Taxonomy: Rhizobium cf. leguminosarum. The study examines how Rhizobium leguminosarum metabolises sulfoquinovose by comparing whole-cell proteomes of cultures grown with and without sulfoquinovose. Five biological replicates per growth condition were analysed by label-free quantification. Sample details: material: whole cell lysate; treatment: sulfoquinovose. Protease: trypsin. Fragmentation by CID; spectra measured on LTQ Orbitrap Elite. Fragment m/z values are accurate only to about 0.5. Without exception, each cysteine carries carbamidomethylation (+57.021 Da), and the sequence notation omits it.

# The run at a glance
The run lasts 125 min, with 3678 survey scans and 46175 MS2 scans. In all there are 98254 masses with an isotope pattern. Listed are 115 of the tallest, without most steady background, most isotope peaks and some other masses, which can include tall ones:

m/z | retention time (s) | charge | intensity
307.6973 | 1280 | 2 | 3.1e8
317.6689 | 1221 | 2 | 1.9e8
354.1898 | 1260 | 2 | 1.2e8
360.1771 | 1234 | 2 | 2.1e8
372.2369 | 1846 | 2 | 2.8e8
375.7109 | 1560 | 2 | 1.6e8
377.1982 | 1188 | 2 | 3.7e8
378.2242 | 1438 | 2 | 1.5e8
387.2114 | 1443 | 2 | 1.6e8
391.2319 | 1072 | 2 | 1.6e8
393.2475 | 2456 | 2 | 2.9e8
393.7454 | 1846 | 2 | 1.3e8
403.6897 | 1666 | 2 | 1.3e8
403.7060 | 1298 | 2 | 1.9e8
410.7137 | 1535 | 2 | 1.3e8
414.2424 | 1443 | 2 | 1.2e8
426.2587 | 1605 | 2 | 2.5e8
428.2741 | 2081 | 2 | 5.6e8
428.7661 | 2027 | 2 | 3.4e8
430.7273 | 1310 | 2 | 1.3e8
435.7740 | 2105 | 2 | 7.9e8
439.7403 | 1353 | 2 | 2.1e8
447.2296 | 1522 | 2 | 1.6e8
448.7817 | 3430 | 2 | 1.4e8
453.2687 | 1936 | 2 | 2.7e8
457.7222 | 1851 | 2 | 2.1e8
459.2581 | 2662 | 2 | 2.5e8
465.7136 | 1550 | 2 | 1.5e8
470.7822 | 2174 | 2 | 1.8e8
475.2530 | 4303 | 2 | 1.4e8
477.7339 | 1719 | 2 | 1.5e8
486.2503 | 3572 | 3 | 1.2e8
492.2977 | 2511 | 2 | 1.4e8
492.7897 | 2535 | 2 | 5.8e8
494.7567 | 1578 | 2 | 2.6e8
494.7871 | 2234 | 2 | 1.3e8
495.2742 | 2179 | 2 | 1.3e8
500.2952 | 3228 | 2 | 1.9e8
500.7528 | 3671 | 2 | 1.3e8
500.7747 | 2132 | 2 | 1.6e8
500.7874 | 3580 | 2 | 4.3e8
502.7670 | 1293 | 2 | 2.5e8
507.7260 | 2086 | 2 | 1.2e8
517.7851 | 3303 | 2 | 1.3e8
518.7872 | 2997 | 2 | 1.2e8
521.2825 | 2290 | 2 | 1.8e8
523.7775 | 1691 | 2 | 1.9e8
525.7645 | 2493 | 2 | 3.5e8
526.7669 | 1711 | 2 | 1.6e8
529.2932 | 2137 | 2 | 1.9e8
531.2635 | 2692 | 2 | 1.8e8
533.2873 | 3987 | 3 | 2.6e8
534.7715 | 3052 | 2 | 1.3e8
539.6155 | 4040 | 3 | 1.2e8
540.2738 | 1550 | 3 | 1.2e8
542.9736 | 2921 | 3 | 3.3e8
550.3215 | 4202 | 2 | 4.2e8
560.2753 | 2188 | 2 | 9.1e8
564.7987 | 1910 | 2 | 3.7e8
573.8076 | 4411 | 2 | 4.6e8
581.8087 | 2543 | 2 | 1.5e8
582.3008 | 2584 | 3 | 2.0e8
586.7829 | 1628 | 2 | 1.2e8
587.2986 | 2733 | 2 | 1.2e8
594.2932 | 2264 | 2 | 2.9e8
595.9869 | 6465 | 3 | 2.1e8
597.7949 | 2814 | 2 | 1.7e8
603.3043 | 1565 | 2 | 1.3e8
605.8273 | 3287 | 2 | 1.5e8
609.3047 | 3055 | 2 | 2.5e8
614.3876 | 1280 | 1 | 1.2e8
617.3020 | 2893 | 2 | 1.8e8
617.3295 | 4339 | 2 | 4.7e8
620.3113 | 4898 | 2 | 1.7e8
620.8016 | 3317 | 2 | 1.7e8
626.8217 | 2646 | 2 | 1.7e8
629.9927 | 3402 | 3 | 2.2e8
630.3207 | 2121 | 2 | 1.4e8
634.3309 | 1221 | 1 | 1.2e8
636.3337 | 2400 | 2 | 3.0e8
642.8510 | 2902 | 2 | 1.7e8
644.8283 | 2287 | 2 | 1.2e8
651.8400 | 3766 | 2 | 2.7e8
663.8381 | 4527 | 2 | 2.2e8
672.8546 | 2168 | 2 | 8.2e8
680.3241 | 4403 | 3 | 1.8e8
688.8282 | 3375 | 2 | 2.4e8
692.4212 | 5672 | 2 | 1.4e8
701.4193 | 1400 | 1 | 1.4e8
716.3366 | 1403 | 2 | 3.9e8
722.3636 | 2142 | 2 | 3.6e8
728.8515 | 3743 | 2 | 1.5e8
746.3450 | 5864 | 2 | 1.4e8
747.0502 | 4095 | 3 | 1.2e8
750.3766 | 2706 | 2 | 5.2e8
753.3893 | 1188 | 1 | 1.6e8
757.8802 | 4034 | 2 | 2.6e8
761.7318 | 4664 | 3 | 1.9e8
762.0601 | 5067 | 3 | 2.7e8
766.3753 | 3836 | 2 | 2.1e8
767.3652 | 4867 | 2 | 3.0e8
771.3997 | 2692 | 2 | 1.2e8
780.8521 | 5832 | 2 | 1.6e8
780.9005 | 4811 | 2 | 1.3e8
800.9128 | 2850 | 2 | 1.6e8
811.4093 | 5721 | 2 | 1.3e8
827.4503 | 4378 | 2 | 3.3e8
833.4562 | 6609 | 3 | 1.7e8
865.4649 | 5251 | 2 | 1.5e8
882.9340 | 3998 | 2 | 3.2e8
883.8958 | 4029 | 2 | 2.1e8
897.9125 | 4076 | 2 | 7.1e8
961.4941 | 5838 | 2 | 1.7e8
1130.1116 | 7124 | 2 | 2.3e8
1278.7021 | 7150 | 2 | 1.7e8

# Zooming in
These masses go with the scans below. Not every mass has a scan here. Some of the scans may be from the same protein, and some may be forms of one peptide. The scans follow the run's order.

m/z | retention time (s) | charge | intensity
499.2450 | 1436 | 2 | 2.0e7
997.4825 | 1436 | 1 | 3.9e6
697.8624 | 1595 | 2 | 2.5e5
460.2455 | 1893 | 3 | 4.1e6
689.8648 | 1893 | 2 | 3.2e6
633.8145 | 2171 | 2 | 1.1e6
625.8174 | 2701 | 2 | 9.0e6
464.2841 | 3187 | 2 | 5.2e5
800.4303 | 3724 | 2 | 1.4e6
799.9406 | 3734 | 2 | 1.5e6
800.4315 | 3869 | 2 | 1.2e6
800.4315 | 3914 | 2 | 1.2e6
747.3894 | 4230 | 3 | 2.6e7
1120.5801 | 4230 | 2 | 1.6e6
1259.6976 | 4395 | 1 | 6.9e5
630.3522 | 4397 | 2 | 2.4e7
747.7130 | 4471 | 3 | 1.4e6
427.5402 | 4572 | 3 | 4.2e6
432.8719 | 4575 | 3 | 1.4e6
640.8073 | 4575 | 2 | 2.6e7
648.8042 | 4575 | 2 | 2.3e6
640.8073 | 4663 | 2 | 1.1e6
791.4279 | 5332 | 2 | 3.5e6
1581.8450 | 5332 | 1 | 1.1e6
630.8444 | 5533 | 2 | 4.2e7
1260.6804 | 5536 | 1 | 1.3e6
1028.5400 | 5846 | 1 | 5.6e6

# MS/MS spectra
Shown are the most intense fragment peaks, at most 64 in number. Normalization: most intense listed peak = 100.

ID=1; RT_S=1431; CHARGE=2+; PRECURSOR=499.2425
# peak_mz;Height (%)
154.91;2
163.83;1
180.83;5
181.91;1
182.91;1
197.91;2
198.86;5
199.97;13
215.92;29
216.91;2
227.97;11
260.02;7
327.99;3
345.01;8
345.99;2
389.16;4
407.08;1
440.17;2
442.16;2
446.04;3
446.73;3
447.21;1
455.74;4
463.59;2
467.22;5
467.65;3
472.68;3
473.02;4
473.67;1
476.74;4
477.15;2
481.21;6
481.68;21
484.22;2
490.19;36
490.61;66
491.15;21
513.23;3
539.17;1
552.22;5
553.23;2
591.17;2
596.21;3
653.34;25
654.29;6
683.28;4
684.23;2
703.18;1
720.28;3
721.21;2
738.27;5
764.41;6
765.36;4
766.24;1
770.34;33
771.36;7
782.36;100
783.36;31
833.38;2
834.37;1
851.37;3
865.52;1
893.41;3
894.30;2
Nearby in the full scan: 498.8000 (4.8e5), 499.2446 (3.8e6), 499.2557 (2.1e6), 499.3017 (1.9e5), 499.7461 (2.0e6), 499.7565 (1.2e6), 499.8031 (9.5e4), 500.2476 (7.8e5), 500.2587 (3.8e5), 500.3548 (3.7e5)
Peak annotations: 197.91 is b2-H2O, 198.86 is b2-NH3, 215.92 is b2, 260.02 is y2, 327.99 is b3-NH3, 345.01 is b3, 389.16 is y3, 446.04 is b4, 455.74 is y7^2, 490.61 is precursor-H2O^2, 552.22 is y4, 553.23 is y4 iso1, 653.34 is y5, 654.29 is y5 iso1, 720.28 is b6-H2O, 738.27 is b6, 764.41 is y6-H2O, 782.36 is y6, 783.36 is y6 iso1, 833.38 is b7-H2O, 851.37 is b7, 893.41 is y7-NH3, 894.30 is y7-NH3 iso1
Candidate sequences:
#1 SQETYELK: probable

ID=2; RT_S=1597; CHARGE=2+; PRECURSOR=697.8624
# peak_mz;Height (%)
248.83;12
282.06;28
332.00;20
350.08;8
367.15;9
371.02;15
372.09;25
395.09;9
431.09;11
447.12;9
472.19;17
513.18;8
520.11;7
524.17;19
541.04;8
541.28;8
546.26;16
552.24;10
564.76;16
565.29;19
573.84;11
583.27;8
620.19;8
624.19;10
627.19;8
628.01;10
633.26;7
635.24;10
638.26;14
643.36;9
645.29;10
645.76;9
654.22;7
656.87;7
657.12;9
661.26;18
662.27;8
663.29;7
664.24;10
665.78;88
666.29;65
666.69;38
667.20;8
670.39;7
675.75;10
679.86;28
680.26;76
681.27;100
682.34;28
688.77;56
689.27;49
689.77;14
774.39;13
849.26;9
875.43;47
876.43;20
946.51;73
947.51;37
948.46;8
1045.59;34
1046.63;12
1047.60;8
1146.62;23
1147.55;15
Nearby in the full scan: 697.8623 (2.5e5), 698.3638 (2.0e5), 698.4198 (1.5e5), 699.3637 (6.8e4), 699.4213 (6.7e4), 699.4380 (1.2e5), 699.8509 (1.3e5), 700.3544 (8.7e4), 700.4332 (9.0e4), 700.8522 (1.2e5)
Peak annotations: 350.08 is b3, 431.09 is b4-H2O, 447.12 is y4, 520.11 is b5, 546.26 is y5, 573.84 is y11^2, 661.26 is y6, 662.27 is y6 iso1, 688.77 is precursor-H2O^2, 774.39 is y7, 849.26 is b8, 875.43 is y8, 876.43 is y8 iso1, 946.51 is y9, 947.51 is y9 iso1, 1045.59 is y10, 1046.63 is y10 iso1, 1146.62 is y11, 1147.55 is y11 iso1
Candidate sequences:
#1 M(ox)TTVATIDVDGKK: confident

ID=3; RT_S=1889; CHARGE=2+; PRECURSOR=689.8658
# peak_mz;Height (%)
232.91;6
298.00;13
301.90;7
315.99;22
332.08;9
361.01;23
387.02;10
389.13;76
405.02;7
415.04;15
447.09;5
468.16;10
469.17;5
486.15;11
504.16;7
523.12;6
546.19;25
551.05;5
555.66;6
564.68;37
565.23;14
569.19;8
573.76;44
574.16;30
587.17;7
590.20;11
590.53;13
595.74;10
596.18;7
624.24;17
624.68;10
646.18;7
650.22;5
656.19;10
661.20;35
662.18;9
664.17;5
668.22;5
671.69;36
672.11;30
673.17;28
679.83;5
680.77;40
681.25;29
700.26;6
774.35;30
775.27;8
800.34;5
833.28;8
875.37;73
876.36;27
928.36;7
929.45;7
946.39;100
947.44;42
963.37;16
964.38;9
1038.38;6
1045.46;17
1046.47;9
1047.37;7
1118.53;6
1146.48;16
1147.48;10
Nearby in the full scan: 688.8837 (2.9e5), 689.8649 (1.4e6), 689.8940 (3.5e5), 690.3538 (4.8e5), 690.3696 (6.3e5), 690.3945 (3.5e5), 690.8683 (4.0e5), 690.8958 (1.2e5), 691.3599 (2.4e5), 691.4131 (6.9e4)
Compared with scan 2, the neutral mass is about 15.99 Da lighter. Shared peaks include that scan's y5, y6, y7, y8, y9, y10, y11 and y11^2. Shifted by that mass: scan 2's b5 to 504.16, b8 to 833.28.
Peak annotations: 232.91 is b2, 315.99 is b3-H2O, 332.08 is y3, 405.02 is a4, 415.04 is b4-H2O, 447.09 is y4, 486.15 is b5-H2O, 504.16 is b5, 523.12 is y10^2, 546.19 is y5, 564.68 is y11-H2O^2, 573.76 is y11^2, 587.17 is b6-H2O, 624.24 is y12^2, 661.20 is y6, 662.18 is y6 iso1, 680.77 is precursor-H2O^2, 700.26 is b7-H2O, 774.35 is y7, 775.27 is y7 iso1, 833.28 is b8, 875.37 is y8, 876.36 is y8 iso1, 928.36 is y9-H2O, 946.39 is y9, 947.44 is y9 iso1, 1045.46 is y10, 1046.47 is y10 iso1, 1047.37 is b10, 1146.48 is y11, 1147.48 is y11 iso1
Candidate sequences:
#1 MTTVATIDVDGKK: confident

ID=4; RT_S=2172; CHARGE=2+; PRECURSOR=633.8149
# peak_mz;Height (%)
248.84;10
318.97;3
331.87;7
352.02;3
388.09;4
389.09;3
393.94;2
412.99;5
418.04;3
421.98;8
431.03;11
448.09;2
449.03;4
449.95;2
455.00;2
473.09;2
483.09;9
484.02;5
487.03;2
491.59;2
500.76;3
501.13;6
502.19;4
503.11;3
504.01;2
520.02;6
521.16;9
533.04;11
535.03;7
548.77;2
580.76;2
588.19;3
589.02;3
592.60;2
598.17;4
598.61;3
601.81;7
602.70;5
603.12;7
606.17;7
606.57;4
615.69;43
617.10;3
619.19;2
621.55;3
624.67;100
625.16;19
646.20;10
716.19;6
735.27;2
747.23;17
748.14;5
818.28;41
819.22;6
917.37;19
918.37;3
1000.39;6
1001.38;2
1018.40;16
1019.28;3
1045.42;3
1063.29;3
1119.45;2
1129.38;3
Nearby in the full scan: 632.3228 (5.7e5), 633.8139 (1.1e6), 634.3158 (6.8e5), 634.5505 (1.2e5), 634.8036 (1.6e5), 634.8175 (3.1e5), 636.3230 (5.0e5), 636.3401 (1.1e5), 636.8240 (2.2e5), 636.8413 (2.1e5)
Against scan 2, the neutral mass is about 128.10 Da lighter. Recurring here: that scan's b5. Shifted by that mass: scan 2's y4 to 318.97 (y3 here), y5 to 418.04 (y4 here), y6 to 533.04 (y5 here), y7 to 646.20 (y6 here), y8 to 747.23 (y7 here).
Peak annotations: 248.84 is b2, 318.97 is y3, 418.04 is y4, 431.03 is b4-H2O, 449.03 is b4, 520.02 is b5, 533.04 is y5, 603.12 is b6-H2O, 624.67 is precursor-H2O^2, 646.20 is y6, 716.19 is b7-H2O, 747.23 is y7, 748.14 is y7 iso1, 818.28 is y8, 819.22 is y8 iso1, 917.37 is y9, 918.37 is y9 iso1, 1000.39 is y10-H2O, 1018.40 is y10, 1019.28 is y10 iso1, 1045.42 is b10-H2O, 1063.29 is b10, 1119.45 is y11
Candidate sequences:
#1 M(ox)TTVATIDVDGK: confident

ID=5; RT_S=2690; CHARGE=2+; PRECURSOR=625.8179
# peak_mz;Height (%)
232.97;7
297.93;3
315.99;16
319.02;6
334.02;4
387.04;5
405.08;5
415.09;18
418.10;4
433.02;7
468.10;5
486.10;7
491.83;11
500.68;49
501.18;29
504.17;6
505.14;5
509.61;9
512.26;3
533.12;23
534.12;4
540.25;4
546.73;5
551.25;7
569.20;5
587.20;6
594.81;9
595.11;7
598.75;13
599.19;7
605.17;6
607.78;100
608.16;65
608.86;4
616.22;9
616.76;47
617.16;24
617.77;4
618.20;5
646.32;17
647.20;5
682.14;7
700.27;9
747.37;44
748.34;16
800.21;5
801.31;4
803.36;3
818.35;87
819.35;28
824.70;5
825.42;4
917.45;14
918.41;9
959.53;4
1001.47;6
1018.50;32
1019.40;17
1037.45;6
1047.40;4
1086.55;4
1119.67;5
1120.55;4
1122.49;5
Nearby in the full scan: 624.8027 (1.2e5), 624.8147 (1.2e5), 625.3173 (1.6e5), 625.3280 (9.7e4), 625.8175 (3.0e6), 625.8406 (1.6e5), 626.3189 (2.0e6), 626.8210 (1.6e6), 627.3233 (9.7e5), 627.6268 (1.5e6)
Relative to scan 4, the neutral mass is about 15.99 Da lighter. Shared peaks include that scan's y4, y5, y6, y7, y8, y9, y10 and y11. Shifted by that mass: that scan's b2 to 232.97, b5 to 504.17, b10 to 1047.40.
Peak annotations: 232.97 is b2, 315.99 is b3-H2O, 319.02 is y3, 334.02 is b3, 405.08 is a4, 415.09 is b4-H2O, 418.10 is y4, 486.10 is b5-H2O, 504.17 is b5, 509.61 is y10^2, 533.12 is y5, 534.12 is y5 iso1, 587.20 is b6-H2O, 605.17 is b6, 616.76 is precursor-H2O^2, 646.32 is y6, 647.20 is y6 iso1, 700.27 is b7-H2O, 747.37 is y7, 748.34 is y7 iso1, 818.35 is y8, 819.35 is y8 iso1, 917.45 is y9, 918.41 is y9 iso1, 1001.47 is y10-NH3, 1018.50 is y10, 1019.40 is y10 iso1, 1047.40 is b10, 1086.55 is b11-H2O, 1119.67 is y11, 1120.55 is y11 iso1
Candidate sequences:
#1 MTTVATIDVDGK: confident

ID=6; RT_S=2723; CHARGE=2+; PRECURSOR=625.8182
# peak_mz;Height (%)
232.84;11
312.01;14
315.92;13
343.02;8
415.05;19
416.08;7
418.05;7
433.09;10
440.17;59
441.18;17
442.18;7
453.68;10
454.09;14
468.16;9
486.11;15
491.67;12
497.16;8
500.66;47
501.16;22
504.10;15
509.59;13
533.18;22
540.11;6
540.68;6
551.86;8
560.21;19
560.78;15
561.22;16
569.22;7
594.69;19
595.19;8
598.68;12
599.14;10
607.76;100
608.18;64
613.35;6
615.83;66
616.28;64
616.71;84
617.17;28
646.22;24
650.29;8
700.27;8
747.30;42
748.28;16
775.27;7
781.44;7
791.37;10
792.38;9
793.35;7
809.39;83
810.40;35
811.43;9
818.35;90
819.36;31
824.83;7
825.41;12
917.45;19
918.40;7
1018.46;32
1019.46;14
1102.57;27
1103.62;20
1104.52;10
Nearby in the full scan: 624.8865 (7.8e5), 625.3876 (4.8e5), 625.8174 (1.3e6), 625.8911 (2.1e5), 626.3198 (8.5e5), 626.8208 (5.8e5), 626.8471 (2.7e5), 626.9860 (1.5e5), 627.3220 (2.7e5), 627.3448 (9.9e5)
Same precursor as scan 5. Recurring here: that scan's b5, y4, y5, y6, y7, y8, y9 and y10.
Peak annotations: 415.05 is b4-H2O, 418.05 is y4, 433.09 is b4, 486.11 is b5-H2O, 504.10 is b5, 533.18 is y5, 560.21 is y11^2, 616.71 is precursor-H2O^2, 646.22 is y6, 700.27 is b7-H2O, 747.30 is y7, 748.28 is y7 iso1, 818.35 is y8, 819.36 is y8 iso1, 917.45 is y9, 918.40 is y9 iso1, 1018.46 is y10, 1019.46 is y10 iso1
Candidate sequences:
#1 MTTVATIDVDGK: confident

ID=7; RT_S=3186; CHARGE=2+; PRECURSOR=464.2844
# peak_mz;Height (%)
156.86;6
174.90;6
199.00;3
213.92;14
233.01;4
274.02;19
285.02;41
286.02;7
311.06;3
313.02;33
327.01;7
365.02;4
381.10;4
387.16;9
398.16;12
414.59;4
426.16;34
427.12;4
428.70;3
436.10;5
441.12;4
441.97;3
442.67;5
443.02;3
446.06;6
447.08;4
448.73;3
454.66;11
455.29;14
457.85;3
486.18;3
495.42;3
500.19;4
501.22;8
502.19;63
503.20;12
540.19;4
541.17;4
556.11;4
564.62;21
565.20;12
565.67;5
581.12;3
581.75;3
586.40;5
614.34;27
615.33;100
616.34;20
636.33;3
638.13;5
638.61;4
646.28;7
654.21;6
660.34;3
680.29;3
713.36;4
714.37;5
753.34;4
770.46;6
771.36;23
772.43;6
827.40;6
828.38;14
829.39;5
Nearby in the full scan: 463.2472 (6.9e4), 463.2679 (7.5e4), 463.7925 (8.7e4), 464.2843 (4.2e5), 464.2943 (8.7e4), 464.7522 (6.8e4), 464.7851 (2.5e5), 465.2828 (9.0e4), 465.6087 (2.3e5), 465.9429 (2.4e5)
Peak annotations: 213.92 is b3, 274.02 is y2, 313.02 is b4, 387.16 is y3, 398.16 is a5, 426.16 is b5, 427.12 is b5 iso1, 455.29 is precursor-H2O^2, 502.19 is y4, 503.20 is y4 iso1, 541.17 is b6, 615.33 is y5, 616.34 is y5 iso1, 636.33 is b7-H2O, 654.21 is b7, 714.37 is y6, 753.34 is b8, 771.36 is y7, 772.43 is y7 iso1, 828.38 is y8, 829.39 is y8 iso1
Candidate sequences:
#1 VGGVLN(deam)IVR: confident

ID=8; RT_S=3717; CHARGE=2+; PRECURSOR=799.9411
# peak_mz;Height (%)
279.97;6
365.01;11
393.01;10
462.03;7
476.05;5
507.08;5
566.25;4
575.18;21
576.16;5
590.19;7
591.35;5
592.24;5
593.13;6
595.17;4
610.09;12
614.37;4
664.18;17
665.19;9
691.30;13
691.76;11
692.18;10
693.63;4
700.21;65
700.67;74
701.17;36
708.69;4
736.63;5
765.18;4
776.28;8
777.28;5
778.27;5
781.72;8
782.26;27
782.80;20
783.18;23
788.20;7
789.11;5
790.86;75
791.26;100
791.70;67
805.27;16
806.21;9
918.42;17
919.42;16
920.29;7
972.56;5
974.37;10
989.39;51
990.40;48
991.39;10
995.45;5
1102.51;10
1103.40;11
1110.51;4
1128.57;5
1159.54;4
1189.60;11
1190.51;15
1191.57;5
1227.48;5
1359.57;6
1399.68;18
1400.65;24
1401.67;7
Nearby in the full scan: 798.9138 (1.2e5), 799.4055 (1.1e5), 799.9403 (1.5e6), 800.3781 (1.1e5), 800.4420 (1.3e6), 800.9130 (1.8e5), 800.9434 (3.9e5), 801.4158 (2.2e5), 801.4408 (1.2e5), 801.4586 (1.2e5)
Peak annotations: 279.97 is b3-NH3, 393.01 is b4-NH3, 476.05 is y4, 590.19 is y5, 593.13 is b6-NH3, 595.17 is y11^2, 691.30 is y6, 700.67 is y13^2, 791.26 is precursor-H2O^2, 805.27 is y7, 806.21 is y7 iso1, 918.42 is y8, 972.56 is y9-NH3, 989.39 is y9, 1102.51 is y10, 1189.60 is y11, 1399.68 is y13
Candidate sequences:
#1 QAPISIALNTNEVTK: confident

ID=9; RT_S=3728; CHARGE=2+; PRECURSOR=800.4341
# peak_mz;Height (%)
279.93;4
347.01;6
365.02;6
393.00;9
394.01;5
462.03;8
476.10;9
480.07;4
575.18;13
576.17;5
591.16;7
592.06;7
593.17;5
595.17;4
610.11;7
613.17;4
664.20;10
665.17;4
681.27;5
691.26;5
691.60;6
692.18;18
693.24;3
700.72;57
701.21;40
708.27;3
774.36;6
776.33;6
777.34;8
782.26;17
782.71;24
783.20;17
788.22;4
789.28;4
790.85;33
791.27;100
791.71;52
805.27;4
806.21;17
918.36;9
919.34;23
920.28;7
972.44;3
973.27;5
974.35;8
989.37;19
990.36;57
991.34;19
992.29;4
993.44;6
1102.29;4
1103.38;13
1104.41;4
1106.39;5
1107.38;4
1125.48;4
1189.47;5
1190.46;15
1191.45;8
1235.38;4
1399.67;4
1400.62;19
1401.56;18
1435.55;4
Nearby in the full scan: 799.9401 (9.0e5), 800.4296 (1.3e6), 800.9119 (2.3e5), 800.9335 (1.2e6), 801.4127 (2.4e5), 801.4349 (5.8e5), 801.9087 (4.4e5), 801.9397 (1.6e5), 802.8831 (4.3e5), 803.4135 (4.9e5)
Peak annotations: 279.93 is b3-NH3, 347.01 is y3, 393.00 is b4-NH3, 476.10 is y4, 480.07 is b5-NH3, 591.16 is y5, 610.11 is b6, 664.20 is b7-NH3, 665.17 is b7-NH3 iso1, 681.27 is b7, 692.18 is y6, 693.24 is y6 iso1, 700.72 is y13^2, 776.33 is b8-H2O, 777.34 is b8-NH3, 788.22 is y7-H2O, 791.27 is precursor-H2O^2, 806.21 is y7, 919.34 is y8, 920.28 is y8 iso1, 972.44 is y9-H2O, 973.27 is y9-NH3, 990.36 is y9, 991.34 is y9 iso1, 1103.38 is y10, 1104.41 is y10 iso1, 1106.39 is b11-H2O, 1190.46 is y11, 1191.45 is y11 iso1, 1235.38 is b12-H2O, 1400.62 is y13, 1401.56 is y13 iso1, 1435.55 is b14-H2O
Candidate sequences:
#1 QAPISIALNTN(deam)EVTK: probable
#2 QAPISIALN(deam)TNEVTK: unlikely

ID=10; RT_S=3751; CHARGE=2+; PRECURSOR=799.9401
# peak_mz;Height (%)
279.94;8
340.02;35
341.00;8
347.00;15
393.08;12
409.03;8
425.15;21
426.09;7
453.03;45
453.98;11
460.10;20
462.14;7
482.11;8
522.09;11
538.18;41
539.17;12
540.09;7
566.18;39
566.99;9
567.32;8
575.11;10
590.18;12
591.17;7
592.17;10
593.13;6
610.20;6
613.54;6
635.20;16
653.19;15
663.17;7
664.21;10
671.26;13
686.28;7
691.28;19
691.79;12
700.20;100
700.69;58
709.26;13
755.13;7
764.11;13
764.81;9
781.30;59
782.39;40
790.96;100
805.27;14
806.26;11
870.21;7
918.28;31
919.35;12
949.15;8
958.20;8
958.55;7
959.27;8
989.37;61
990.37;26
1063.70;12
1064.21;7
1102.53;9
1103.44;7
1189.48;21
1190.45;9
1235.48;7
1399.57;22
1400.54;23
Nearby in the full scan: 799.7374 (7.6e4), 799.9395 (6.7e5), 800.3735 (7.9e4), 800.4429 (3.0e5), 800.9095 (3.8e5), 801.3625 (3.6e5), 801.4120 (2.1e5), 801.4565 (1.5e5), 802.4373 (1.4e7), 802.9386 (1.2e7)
The same precursor as scan 8. The peaks in common include scan 8's y6, y7, y8, y9, y10, y11, y13 and y13^2.
Peak annotations: 279.94 is b3-NH3, 347.00 is y3, 393.08 is b4-NH3, 590.18 is y5, 592.17 is b6-H2O, 610.20 is b6, 663.17 is b7-H2O, 664.21 is b7-NH3, 691.28 is y6, 700.20 is y13^2, 790.96 is precursor-H2O^2, 805.27 is y7, 918.28 is y8, 919.35 is y8 iso1, 989.37 is y9, 990.37 is y9 iso1, 1102.53 is y10, 1103.44 is y10 iso1, 1189.48 is y11, 1190.45 is y11 iso1, 1235.48 is b12-NH3, 1399.57 is y13, 1400.54 is y13 iso1
Candidate sequences:
#1 QAPISIALNTNEVTK: confident

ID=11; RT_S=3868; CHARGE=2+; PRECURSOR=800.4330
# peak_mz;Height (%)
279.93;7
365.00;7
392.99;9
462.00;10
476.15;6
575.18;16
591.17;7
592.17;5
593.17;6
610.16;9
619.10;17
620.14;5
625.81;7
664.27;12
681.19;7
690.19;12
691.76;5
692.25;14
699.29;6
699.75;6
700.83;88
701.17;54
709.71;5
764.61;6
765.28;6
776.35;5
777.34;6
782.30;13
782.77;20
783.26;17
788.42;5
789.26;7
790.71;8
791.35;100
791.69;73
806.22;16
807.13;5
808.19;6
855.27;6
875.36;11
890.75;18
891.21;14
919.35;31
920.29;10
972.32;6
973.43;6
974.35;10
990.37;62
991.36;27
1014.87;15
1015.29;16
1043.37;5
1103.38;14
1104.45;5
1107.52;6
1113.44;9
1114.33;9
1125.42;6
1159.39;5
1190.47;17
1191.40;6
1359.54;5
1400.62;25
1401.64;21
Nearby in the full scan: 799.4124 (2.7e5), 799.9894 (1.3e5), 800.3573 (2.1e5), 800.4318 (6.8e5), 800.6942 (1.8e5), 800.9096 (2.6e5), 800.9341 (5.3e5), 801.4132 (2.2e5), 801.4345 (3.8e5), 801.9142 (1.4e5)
Same precursor as scan 9, but 2 min later. The peaks in common include that scan's y6, y7, y8, y9, y10, y11, y13 and y13^2.
Peak annotations: 279.93 is b3-NH3, 392.99 is b4-NH3, 476.15 is y4, 591.17 is y5, 593.17 is b6-NH3, 610.16 is b6, 664.27 is b7-NH3, 681.19 is b7, 691.76 is y13-H2O^2, 692.25 is y6, 700.83 is y13^2, 776.35 is b8-H2O, 777.34 is b8-NH3, 789.26 is y7-NH3, 791.35 is precursor-H2O^2, 806.22 is y7, 807.13 is y7 iso1, 919.35 is y8, 920.29 is y8 iso1, 972.32 is y9-H2O, 973.43 is y9-NH3, 990.37 is y9, 991.36 is y9 iso1, 1103.38 is y10, 1104.45 is y10 iso1, 1107.52 is b11-NH3, 1190.47 is y11, 1191.40 is y11 iso1, 1400.62 is y13, 1401.64 is y13 iso1
Candidate sequences:
#1 QAPISIALNTN(deam)EVTK: confident

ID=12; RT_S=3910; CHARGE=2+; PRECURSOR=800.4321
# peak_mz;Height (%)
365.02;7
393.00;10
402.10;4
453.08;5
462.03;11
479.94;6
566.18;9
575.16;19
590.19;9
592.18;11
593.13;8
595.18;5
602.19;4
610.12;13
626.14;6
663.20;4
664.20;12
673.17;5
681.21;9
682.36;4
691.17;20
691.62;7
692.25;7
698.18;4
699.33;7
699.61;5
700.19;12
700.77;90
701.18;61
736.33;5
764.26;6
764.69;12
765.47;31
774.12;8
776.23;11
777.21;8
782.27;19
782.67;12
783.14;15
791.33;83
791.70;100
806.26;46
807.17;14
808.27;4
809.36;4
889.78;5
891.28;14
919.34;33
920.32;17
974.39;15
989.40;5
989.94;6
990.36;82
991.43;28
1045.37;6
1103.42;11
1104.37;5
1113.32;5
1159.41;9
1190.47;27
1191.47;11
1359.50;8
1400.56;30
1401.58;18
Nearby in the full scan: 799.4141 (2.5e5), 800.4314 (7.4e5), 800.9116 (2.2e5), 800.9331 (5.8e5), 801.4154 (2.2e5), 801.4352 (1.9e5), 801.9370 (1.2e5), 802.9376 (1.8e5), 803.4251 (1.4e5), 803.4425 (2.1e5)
Same precursor as scan 11. A modification may sit on another residue here, which would move the fragments between the two sites. Recurring here: scan 11's b7, y7, y8, y9, y10, y11, y13 and y13^2.
Peak annotations: 393.00 is b4-NH3, 590.19 is y5, 592.18 is b6-H2O, 610.12 is b6, 663.20 is b7-H2O, 664.20 is b7-NH3, 673.17 is y6-H2O, 681.21 is b7, 682.36 is b7 iso1, 691.17 is y6, 700.77 is y13^2, 736.33 is y14^2, 776.23 is b8-H2O, 791.70 is precursor-H2O^2, 806.26 is y7, 807.17 is y7 iso1, 891.28 is b9-H2O, 919.34 is y8, 920.32 is y8 iso1, 990.36 is y9, 991.43 is y9 iso1, 1103.42 is y10, 1104.37 is y10 iso1, 1190.47 is y11, 1191.47 is y11 iso1, 1400.56 is y13, 1401.58 is y13 iso1
Candidate sequences:
#1 QAPISIALN(deam)TNEVTK: likely
#2 QAPISIALNTN(deam)EVTK: unlikely

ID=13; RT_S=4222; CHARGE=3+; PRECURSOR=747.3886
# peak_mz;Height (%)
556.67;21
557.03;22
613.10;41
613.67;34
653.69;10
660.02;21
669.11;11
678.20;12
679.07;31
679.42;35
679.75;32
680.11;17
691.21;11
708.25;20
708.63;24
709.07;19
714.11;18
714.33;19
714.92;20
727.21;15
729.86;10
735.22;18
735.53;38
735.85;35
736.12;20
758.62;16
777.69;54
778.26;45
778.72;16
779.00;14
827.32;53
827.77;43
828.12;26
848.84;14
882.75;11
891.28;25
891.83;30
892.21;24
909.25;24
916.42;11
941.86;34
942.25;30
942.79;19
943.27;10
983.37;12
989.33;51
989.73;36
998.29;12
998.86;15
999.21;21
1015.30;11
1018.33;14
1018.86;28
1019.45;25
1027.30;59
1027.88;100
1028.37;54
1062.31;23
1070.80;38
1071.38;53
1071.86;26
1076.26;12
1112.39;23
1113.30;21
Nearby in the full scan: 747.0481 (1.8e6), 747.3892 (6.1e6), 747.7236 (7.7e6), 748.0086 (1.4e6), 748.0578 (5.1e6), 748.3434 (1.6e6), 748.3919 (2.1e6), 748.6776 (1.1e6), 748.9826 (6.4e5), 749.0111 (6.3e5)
Peak annotations: 613.10 is y10^2 or b12^2, 678.20 is y11^2, 778.26 is y13^2, 827.32 is y14^2, 891.83 is y15^2, 916.42 is y7, 941.86 is y16^2, 999.21 is y17^2, 1027.88 is y18^2, 1071.38 is y19^2, 1112.39 is y9, 1113.30 is y9 iso1
Candidate sequences:
#1 VSGNTQVTVEIPVHFINEEK: confident

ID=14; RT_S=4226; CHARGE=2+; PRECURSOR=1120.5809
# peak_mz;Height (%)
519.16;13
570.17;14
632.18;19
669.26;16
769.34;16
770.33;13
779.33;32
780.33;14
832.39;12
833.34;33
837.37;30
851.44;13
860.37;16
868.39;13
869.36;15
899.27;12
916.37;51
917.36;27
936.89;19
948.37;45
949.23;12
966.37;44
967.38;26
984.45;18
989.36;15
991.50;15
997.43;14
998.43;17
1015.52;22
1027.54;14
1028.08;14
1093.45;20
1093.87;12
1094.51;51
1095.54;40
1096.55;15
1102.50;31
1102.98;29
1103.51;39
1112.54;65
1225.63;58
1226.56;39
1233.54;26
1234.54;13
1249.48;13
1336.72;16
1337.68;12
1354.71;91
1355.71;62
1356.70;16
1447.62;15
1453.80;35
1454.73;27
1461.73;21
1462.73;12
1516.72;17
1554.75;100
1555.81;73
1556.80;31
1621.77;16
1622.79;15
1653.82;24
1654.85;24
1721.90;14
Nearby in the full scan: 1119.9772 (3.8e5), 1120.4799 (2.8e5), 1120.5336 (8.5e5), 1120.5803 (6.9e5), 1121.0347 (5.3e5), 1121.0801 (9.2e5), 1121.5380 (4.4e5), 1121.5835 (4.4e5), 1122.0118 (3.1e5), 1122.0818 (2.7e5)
Same neutral mass as scan 13, at another charge and at about the same time. Recurring here: that scan's y7, y9 and y18^2.
Peak annotations: 519.16 is y4, 570.17 is b6-NH3, 632.18 is y5, 669.26 is b7-NH3, 769.34 is b8-H2O, 779.33 is y6, 780.33 is y6 iso1, 868.39 is b9-H2O, 869.36 is b9-NH3, 916.37 is y7, 917.36 is y7 iso1, 997.43 is b10-H2O, 998.43 is b10-NH3 or y8-NH3, 1015.52 is y8 or b10, 1027.54 is y18^2, 1094.51 is y9-H2O, 1095.54 is y9-H2O iso1, 1112.54 is y9, 1225.63 is y10, 1226.56 is y10 iso1, 1354.71 is y11, 1355.71 is y11 iso1, 1453.80 is y12, 1454.73 is y12 iso1, 1461.73 is b14, 1462.73 is b14 iso1, 1554.75 is y13, 1555.81 is y13 iso1, 1653.82 is y14, 1654.85 is y14 iso1, 1721.90 is b16
Candidate sequences:
#1 VSGNTQVTVEIPVHFINEEK: confident

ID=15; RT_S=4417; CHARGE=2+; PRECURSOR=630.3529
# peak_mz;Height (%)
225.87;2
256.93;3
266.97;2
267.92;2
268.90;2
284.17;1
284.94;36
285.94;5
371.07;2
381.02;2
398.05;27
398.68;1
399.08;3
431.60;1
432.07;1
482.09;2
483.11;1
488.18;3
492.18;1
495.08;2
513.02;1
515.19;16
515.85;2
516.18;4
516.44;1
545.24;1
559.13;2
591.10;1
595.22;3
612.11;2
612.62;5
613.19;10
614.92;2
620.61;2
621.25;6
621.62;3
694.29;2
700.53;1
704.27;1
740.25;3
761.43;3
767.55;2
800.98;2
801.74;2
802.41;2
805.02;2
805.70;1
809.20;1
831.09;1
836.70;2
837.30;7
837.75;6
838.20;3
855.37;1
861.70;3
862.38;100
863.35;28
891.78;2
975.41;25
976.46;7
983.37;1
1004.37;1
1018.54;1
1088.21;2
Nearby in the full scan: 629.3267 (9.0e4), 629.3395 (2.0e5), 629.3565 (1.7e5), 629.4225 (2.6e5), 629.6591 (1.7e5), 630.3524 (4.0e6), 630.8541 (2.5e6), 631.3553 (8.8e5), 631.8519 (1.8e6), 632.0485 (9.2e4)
Peak annotations: 256.93 is a3, 267.92 is b3-NH3, 284.94 is b3, 398.05 is b4, 488.18 is y9^2, 595.22 is y5, 621.25 is precursor-H2O^2, 761.43 is b8-NH3, 862.38 is y8, 863.35 is y8 iso1, 975.41 is y9, 976.46 is y9 iso1
Candidate sequences:
#1 NGLIPAVIYGDK: confident

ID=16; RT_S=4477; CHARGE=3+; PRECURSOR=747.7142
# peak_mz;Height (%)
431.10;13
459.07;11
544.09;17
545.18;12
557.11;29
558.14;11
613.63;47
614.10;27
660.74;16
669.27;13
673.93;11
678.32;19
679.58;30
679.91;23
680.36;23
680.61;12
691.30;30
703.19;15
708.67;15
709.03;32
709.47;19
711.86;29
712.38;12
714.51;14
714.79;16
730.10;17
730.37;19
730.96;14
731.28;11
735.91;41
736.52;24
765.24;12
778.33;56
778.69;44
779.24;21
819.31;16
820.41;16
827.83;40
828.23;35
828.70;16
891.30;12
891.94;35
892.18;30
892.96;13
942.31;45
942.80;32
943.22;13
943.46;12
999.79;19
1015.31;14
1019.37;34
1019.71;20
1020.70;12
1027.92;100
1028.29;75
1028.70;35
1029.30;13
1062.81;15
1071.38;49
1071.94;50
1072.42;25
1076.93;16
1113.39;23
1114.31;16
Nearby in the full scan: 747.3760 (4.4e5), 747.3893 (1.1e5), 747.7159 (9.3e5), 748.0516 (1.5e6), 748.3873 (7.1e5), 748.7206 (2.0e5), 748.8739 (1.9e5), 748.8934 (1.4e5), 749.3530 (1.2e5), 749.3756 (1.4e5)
Relative to scan 13, this peptide measures about 0.98 Da heavier. The peaks in common include scan 13's y11^2, y13^2, y15^2, y16^2 and y18^2.
Peak annotations: 459.07 is b5, 614.10 is y10^2, 669.27 is b7-NH3 or y11-H2O^2, 678.32 is y11^2, 778.33 is y13^2, 827.83 is y14^2, 891.94 is y15^2, 942.31 is y16^2, 999.79 is y17^2, 1027.92 is y18^2, 1071.94 is y19^2, 1113.39 is y9, 1114.31 is y9 iso1
Candidate sequences:
#1 VSGNTQVTVEIPVHFIN(deam)EEK: probable

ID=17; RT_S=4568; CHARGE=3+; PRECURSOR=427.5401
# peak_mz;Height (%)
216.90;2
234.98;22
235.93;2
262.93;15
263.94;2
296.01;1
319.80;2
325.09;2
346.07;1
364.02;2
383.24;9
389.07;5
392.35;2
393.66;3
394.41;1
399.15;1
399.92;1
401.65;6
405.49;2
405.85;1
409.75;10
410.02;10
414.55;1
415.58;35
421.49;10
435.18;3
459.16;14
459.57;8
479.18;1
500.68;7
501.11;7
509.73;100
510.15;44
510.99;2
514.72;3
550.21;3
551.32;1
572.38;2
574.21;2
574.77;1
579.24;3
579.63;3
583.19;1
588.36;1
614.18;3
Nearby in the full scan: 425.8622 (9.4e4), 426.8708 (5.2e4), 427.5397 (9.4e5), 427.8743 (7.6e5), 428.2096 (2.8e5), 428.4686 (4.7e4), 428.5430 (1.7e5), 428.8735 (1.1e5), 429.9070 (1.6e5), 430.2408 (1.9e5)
Peak annotations: 234.98 is a2, 262.93 is b2 or y6^3, 393.66 is y6^2, 421.49 is precursor-H2O^3, 435.18 is y3, 459.16 is y7^2, 509.73 is y8^2, 550.21 is y4, 551.32 is y4 iso1, 614.18 is b5-H2O
Candidate sequences:
#1 DFTMHVDFLR: confident

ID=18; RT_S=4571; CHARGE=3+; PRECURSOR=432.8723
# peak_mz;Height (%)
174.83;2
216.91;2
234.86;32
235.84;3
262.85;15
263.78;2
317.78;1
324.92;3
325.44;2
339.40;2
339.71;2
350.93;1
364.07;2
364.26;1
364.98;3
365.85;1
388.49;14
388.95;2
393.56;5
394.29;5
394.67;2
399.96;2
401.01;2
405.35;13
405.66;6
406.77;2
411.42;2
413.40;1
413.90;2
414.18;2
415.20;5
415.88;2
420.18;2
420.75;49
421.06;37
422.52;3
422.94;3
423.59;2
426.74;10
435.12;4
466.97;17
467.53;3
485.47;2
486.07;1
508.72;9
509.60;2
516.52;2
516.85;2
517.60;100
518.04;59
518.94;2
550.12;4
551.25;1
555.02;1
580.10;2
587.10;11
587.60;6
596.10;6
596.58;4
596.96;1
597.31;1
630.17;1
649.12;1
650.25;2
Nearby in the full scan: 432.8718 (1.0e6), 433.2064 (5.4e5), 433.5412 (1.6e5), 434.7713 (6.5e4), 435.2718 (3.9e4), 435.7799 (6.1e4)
Relative to scan 17, this peptide measures about 16.00 Da heavier. Shared peaks include that scan's y3, y4 and y6^2. Moved by the same mass, divided by the ion's charge: that scan's y7^2 to 466.97, y8^2 to 517.60.
Peak annotations: 234.86 is a2, 262.85 is b2 or y6^3, 364.07 is b3, 388.49 is y9-H2O^3, 393.56 is y6^2, 426.74 is precursor-H2O^3, 435.12 is y3, 466.97 is y7^2, 508.72 is y8-H2O^2, 517.60 is y8^2, 550.12 is y4, 551.25 is y4 iso1
Candidate sequences:
#1 DFTM(ox)HVDFLR: confident

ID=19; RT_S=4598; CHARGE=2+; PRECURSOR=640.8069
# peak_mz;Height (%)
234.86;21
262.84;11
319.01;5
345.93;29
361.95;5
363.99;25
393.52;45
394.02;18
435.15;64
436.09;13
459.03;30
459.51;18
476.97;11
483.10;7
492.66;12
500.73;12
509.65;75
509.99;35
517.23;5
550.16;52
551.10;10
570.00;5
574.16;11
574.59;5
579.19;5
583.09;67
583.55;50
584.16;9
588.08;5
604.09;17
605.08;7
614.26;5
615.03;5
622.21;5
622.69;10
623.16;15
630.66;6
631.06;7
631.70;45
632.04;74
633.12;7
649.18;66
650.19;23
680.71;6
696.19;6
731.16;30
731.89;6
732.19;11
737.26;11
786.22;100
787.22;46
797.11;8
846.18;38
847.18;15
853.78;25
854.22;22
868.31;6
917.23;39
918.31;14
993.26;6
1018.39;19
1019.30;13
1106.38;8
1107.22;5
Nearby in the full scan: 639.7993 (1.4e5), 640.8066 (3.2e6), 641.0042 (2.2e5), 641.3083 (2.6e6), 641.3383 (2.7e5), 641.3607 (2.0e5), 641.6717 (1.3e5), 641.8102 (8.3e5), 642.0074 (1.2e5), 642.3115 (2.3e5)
The same neutral mass as scan 17, in a different charge state and at about the same time. Shared peaks include scan 17's y3, y4, y6^2, y7^2 and y8^2.
Peak annotations: 234.86 is a2, 262.84 is b2, 345.93 is b3-H2O, 363.99 is b3, 393.52 is y6^2, 435.15 is y3, 436.09 is y3 iso1, 459.03 is y7^2, 476.97 is b4-H2O, 500.73 is y8-H2O^2, 509.65 is y8^2, 550.16 is y4, 551.10 is y4 iso1, 574.16 is y9-H2O^2, 583.09 is y9^2, 604.09 is a5, 631.70 is precursor-H2O^2, 649.18 is y5, 650.19 is y5 iso1, 731.16 is b6, 786.22 is y6, 787.22 is y6 iso1, 846.18 is b7, 847.18 is b7 iso1, 917.23 is y7, 918.31 is y7 iso1, 993.26 is b8, 1018.39 is y8, 1019.30 is y8 iso1, 1106.38 is b9, 1107.22 is b9 iso1
Candidate sequences:
#1 DFTMHVDFLR: confident

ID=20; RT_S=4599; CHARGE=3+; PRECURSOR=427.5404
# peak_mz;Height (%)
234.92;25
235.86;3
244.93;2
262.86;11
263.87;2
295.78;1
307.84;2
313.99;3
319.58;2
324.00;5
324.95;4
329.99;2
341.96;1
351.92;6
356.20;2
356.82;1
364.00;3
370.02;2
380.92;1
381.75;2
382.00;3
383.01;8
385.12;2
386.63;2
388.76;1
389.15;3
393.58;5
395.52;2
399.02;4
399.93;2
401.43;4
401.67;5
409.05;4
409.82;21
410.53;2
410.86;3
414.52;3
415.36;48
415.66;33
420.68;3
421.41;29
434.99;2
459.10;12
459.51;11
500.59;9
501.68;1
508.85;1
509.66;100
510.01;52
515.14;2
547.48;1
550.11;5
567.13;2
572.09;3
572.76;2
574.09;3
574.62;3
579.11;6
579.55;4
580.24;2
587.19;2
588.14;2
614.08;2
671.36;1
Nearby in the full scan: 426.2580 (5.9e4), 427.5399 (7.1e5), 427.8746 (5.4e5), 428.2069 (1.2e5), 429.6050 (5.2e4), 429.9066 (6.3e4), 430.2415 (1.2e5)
Same neutral mass as scan 19, in a different charge state and at about the same time. Shared peaks include scan 19's b2, b3, y4, y6^2, y7^2 and y8^2.
Peak annotations: 234.92 is a2, 262.86 is b2, 364.00 is b3, 393.58 is y6^2, 421.41 is precursor-H2O^3, 459.10 is y7^2, 500.59 is y8-H2O^2, 509.66 is y8^2, 550.11 is y4
Candidate sequences:
#1 DFTMHVDFLR: confident

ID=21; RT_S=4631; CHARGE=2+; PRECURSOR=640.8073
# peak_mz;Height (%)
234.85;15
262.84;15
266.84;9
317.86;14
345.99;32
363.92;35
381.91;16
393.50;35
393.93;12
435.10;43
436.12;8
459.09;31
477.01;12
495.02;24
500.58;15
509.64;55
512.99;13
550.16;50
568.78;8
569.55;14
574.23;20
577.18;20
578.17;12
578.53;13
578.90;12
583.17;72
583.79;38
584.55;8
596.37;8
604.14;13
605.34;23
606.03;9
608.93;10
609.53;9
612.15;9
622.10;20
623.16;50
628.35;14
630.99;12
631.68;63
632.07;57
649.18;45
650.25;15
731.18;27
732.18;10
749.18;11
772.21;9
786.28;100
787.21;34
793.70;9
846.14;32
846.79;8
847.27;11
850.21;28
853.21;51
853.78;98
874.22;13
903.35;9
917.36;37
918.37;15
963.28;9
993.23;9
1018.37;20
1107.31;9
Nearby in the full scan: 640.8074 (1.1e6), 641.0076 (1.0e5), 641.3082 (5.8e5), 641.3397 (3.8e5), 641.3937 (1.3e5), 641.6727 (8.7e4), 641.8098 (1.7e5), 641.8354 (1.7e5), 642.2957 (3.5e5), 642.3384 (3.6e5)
Same neutral mass as scan 20, at another charge. Shared peaks include scan 20's b2, b3, y4, y6^2, y7^2 and y8^2.
Peak annotations: 234.85 is a2, 262.84 is b2, 345.99 is b3-H2O, 363.92 is b3, 393.50 is y6^2, 435.10 is y3, 436.12 is y3 iso1, 459.09 is y7^2, 477.01 is b4-H2O, 495.02 is b4, 509.64 is y8^2, 550.16 is y4, 583.17 is y9^2, 604.14 is a5, 631.68 is precursor-H2O^2, 649.18 is y5, 650.25 is y5 iso1, 731.18 is b6, 732.18 is b6 iso1, 786.28 is y6, 787.21 is y6 iso1, 846.14 is b7, 917.36 is y7, 918.37 is y7 iso1, 993.23 is b8, 1018.37 is y8
Candidate sequences:
#1 DFTMHVDFLR: confident

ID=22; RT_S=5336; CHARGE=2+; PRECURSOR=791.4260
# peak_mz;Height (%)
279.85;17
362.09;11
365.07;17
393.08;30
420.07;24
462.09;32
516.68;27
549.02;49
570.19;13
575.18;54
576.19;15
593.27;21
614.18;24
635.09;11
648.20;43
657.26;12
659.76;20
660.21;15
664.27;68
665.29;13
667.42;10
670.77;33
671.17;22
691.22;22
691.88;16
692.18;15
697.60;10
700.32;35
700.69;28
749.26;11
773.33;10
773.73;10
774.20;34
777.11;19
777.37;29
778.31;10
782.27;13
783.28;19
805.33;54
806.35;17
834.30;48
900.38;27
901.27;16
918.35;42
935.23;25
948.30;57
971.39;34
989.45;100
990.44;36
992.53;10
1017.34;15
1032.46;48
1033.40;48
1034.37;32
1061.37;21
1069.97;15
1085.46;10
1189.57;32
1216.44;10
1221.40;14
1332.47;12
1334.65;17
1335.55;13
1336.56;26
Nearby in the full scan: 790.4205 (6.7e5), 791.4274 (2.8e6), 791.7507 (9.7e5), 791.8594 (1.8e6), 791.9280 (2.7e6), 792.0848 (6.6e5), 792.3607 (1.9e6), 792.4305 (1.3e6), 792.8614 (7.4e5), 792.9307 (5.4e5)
Relative to scan 10, this peptide measures about 17.03 Da lighter. Recurring here: that scan's y6, y7, y8, y9, y11 and y13^2. Moved by the same mass: that scan's b6 to 593.27.
Peak annotations: 365.07 is a4, 393.08 is b4, 462.09 is b5-H2O, 575.18 is b6-H2O, 593.27 is b6, 664.27 is b7, 665.29 is b7 iso1, 691.22 is y6, 700.32 is y13^2, 777.37 is b8, 778.31 is b8 iso1, 782.27 is precursor-H2O^2, 805.33 is y7, 806.35 is y7 iso1, 900.38 is y8-H2O, 901.27 is y8-H2O iso1, 918.35 is y8, 989.45 is y9, 990.44 is y9 iso1, 992.53 is b10, 1189.57 is y11, 1334.65 is b13, 1335.55 is b13 iso1
Candidate sequences:
#1 (pyro)-QAPISIALNTNEVTK: confident

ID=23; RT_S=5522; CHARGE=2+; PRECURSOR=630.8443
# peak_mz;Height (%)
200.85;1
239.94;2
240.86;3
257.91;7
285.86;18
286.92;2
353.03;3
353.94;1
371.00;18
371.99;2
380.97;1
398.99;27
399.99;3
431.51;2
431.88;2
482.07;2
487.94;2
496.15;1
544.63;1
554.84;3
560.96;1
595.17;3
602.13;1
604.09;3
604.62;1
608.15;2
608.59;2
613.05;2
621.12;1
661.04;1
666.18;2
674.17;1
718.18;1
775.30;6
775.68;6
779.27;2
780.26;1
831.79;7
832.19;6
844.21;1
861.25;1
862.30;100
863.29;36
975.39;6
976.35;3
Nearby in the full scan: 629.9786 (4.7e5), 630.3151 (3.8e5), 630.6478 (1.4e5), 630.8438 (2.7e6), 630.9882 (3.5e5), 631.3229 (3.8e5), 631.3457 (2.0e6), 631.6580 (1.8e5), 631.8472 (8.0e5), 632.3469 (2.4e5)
Compared with scan 15, this peptide measures about 0.98 Da heavier. Shared peaks include scan 15's y5, y8 and y9.
Peak annotations: 257.91 is a3, 285.86 is b3, 371.00 is a4, 398.99 is b4, 399.99 is b4 iso1, 482.07 is y4, 595.17 is y5, 666.18 is b7, 862.30 is y8, 863.29 is y8 iso1, 975.39 is y9, 976.35 is y9 iso1
Candidate sequences:
#1 N(deam)GLIPAVIYGDK: confident

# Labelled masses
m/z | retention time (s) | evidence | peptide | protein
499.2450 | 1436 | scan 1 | SQETYELK | rplY
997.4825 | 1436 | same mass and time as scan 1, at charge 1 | SQETYELK | rplY
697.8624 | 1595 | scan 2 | M(ox)TTVATIDVDGKK | rplY
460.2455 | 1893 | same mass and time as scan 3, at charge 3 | MTTVATIDVDGKK | rplY
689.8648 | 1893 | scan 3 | MTTVATIDVDGKK | rplY
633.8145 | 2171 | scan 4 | M(ox)TTVATIDVDGK | rplY
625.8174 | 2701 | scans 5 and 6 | MTTVATIDVDGK | rplY
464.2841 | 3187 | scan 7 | VGGVLN(deam)IVR | rplY
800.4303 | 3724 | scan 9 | QAPISIALNTN(deam)EVTK (site uncertain) | rplY
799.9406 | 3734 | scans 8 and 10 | QAPISIALNTNEVTK | rplY
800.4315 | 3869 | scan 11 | QAPISIALNTN(deam)EVTK | rplY
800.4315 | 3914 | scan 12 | QAPISIALN(deam)TNEVTK (site uncertain) | rplY
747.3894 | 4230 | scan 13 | VSGNTQVTVEIPVHFINEEK | rplY
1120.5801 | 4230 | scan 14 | VSGNTQVTVEIPVHFINEEK | rplY
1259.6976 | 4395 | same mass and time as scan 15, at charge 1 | NGLIPAVIYGDK | rplY
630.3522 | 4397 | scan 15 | NGLIPAVIYGDK | rplY
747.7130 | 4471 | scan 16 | VSGNTQVTVEIPVHFIN(deam)EEK | rplY
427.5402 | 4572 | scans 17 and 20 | DFTMHVDFLR | rplY
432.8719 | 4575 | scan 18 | DFTM(ox)HVDFLR | rplY
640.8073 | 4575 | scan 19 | DFTMHVDFLR | rplY
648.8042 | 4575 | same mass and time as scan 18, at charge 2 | DFTM(ox)HVDFLR | rplY
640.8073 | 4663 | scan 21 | DFTMHVDFLR | rplY
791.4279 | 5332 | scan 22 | (pyro)-QAPISIALNTNEVTK | rplY
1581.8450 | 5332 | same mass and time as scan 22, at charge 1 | (pyro)-QAPISIALNTNEVTK | rplY
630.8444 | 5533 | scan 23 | N(deam)GLIPAVIYGDK | rplY
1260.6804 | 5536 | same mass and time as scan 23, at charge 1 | N(deam)GLIPAVIYGDK | rplY
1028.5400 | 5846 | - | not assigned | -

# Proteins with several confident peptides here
- Scans 1, 2, 3, 4, 5, 6, 7, 8, 9, 10, 11, 12, 13, 14, 15, 16, 17, 18, 19, 20, 21, 22 and 23: 8 peptides of Large ribosomal subunit protein bL25 (rplY, A0A1S9GS28, Rhizobium laguerreae). These scans cover residues 2-9, 27-53, 61-73, 88-117 and 123-131 of its 202 residues.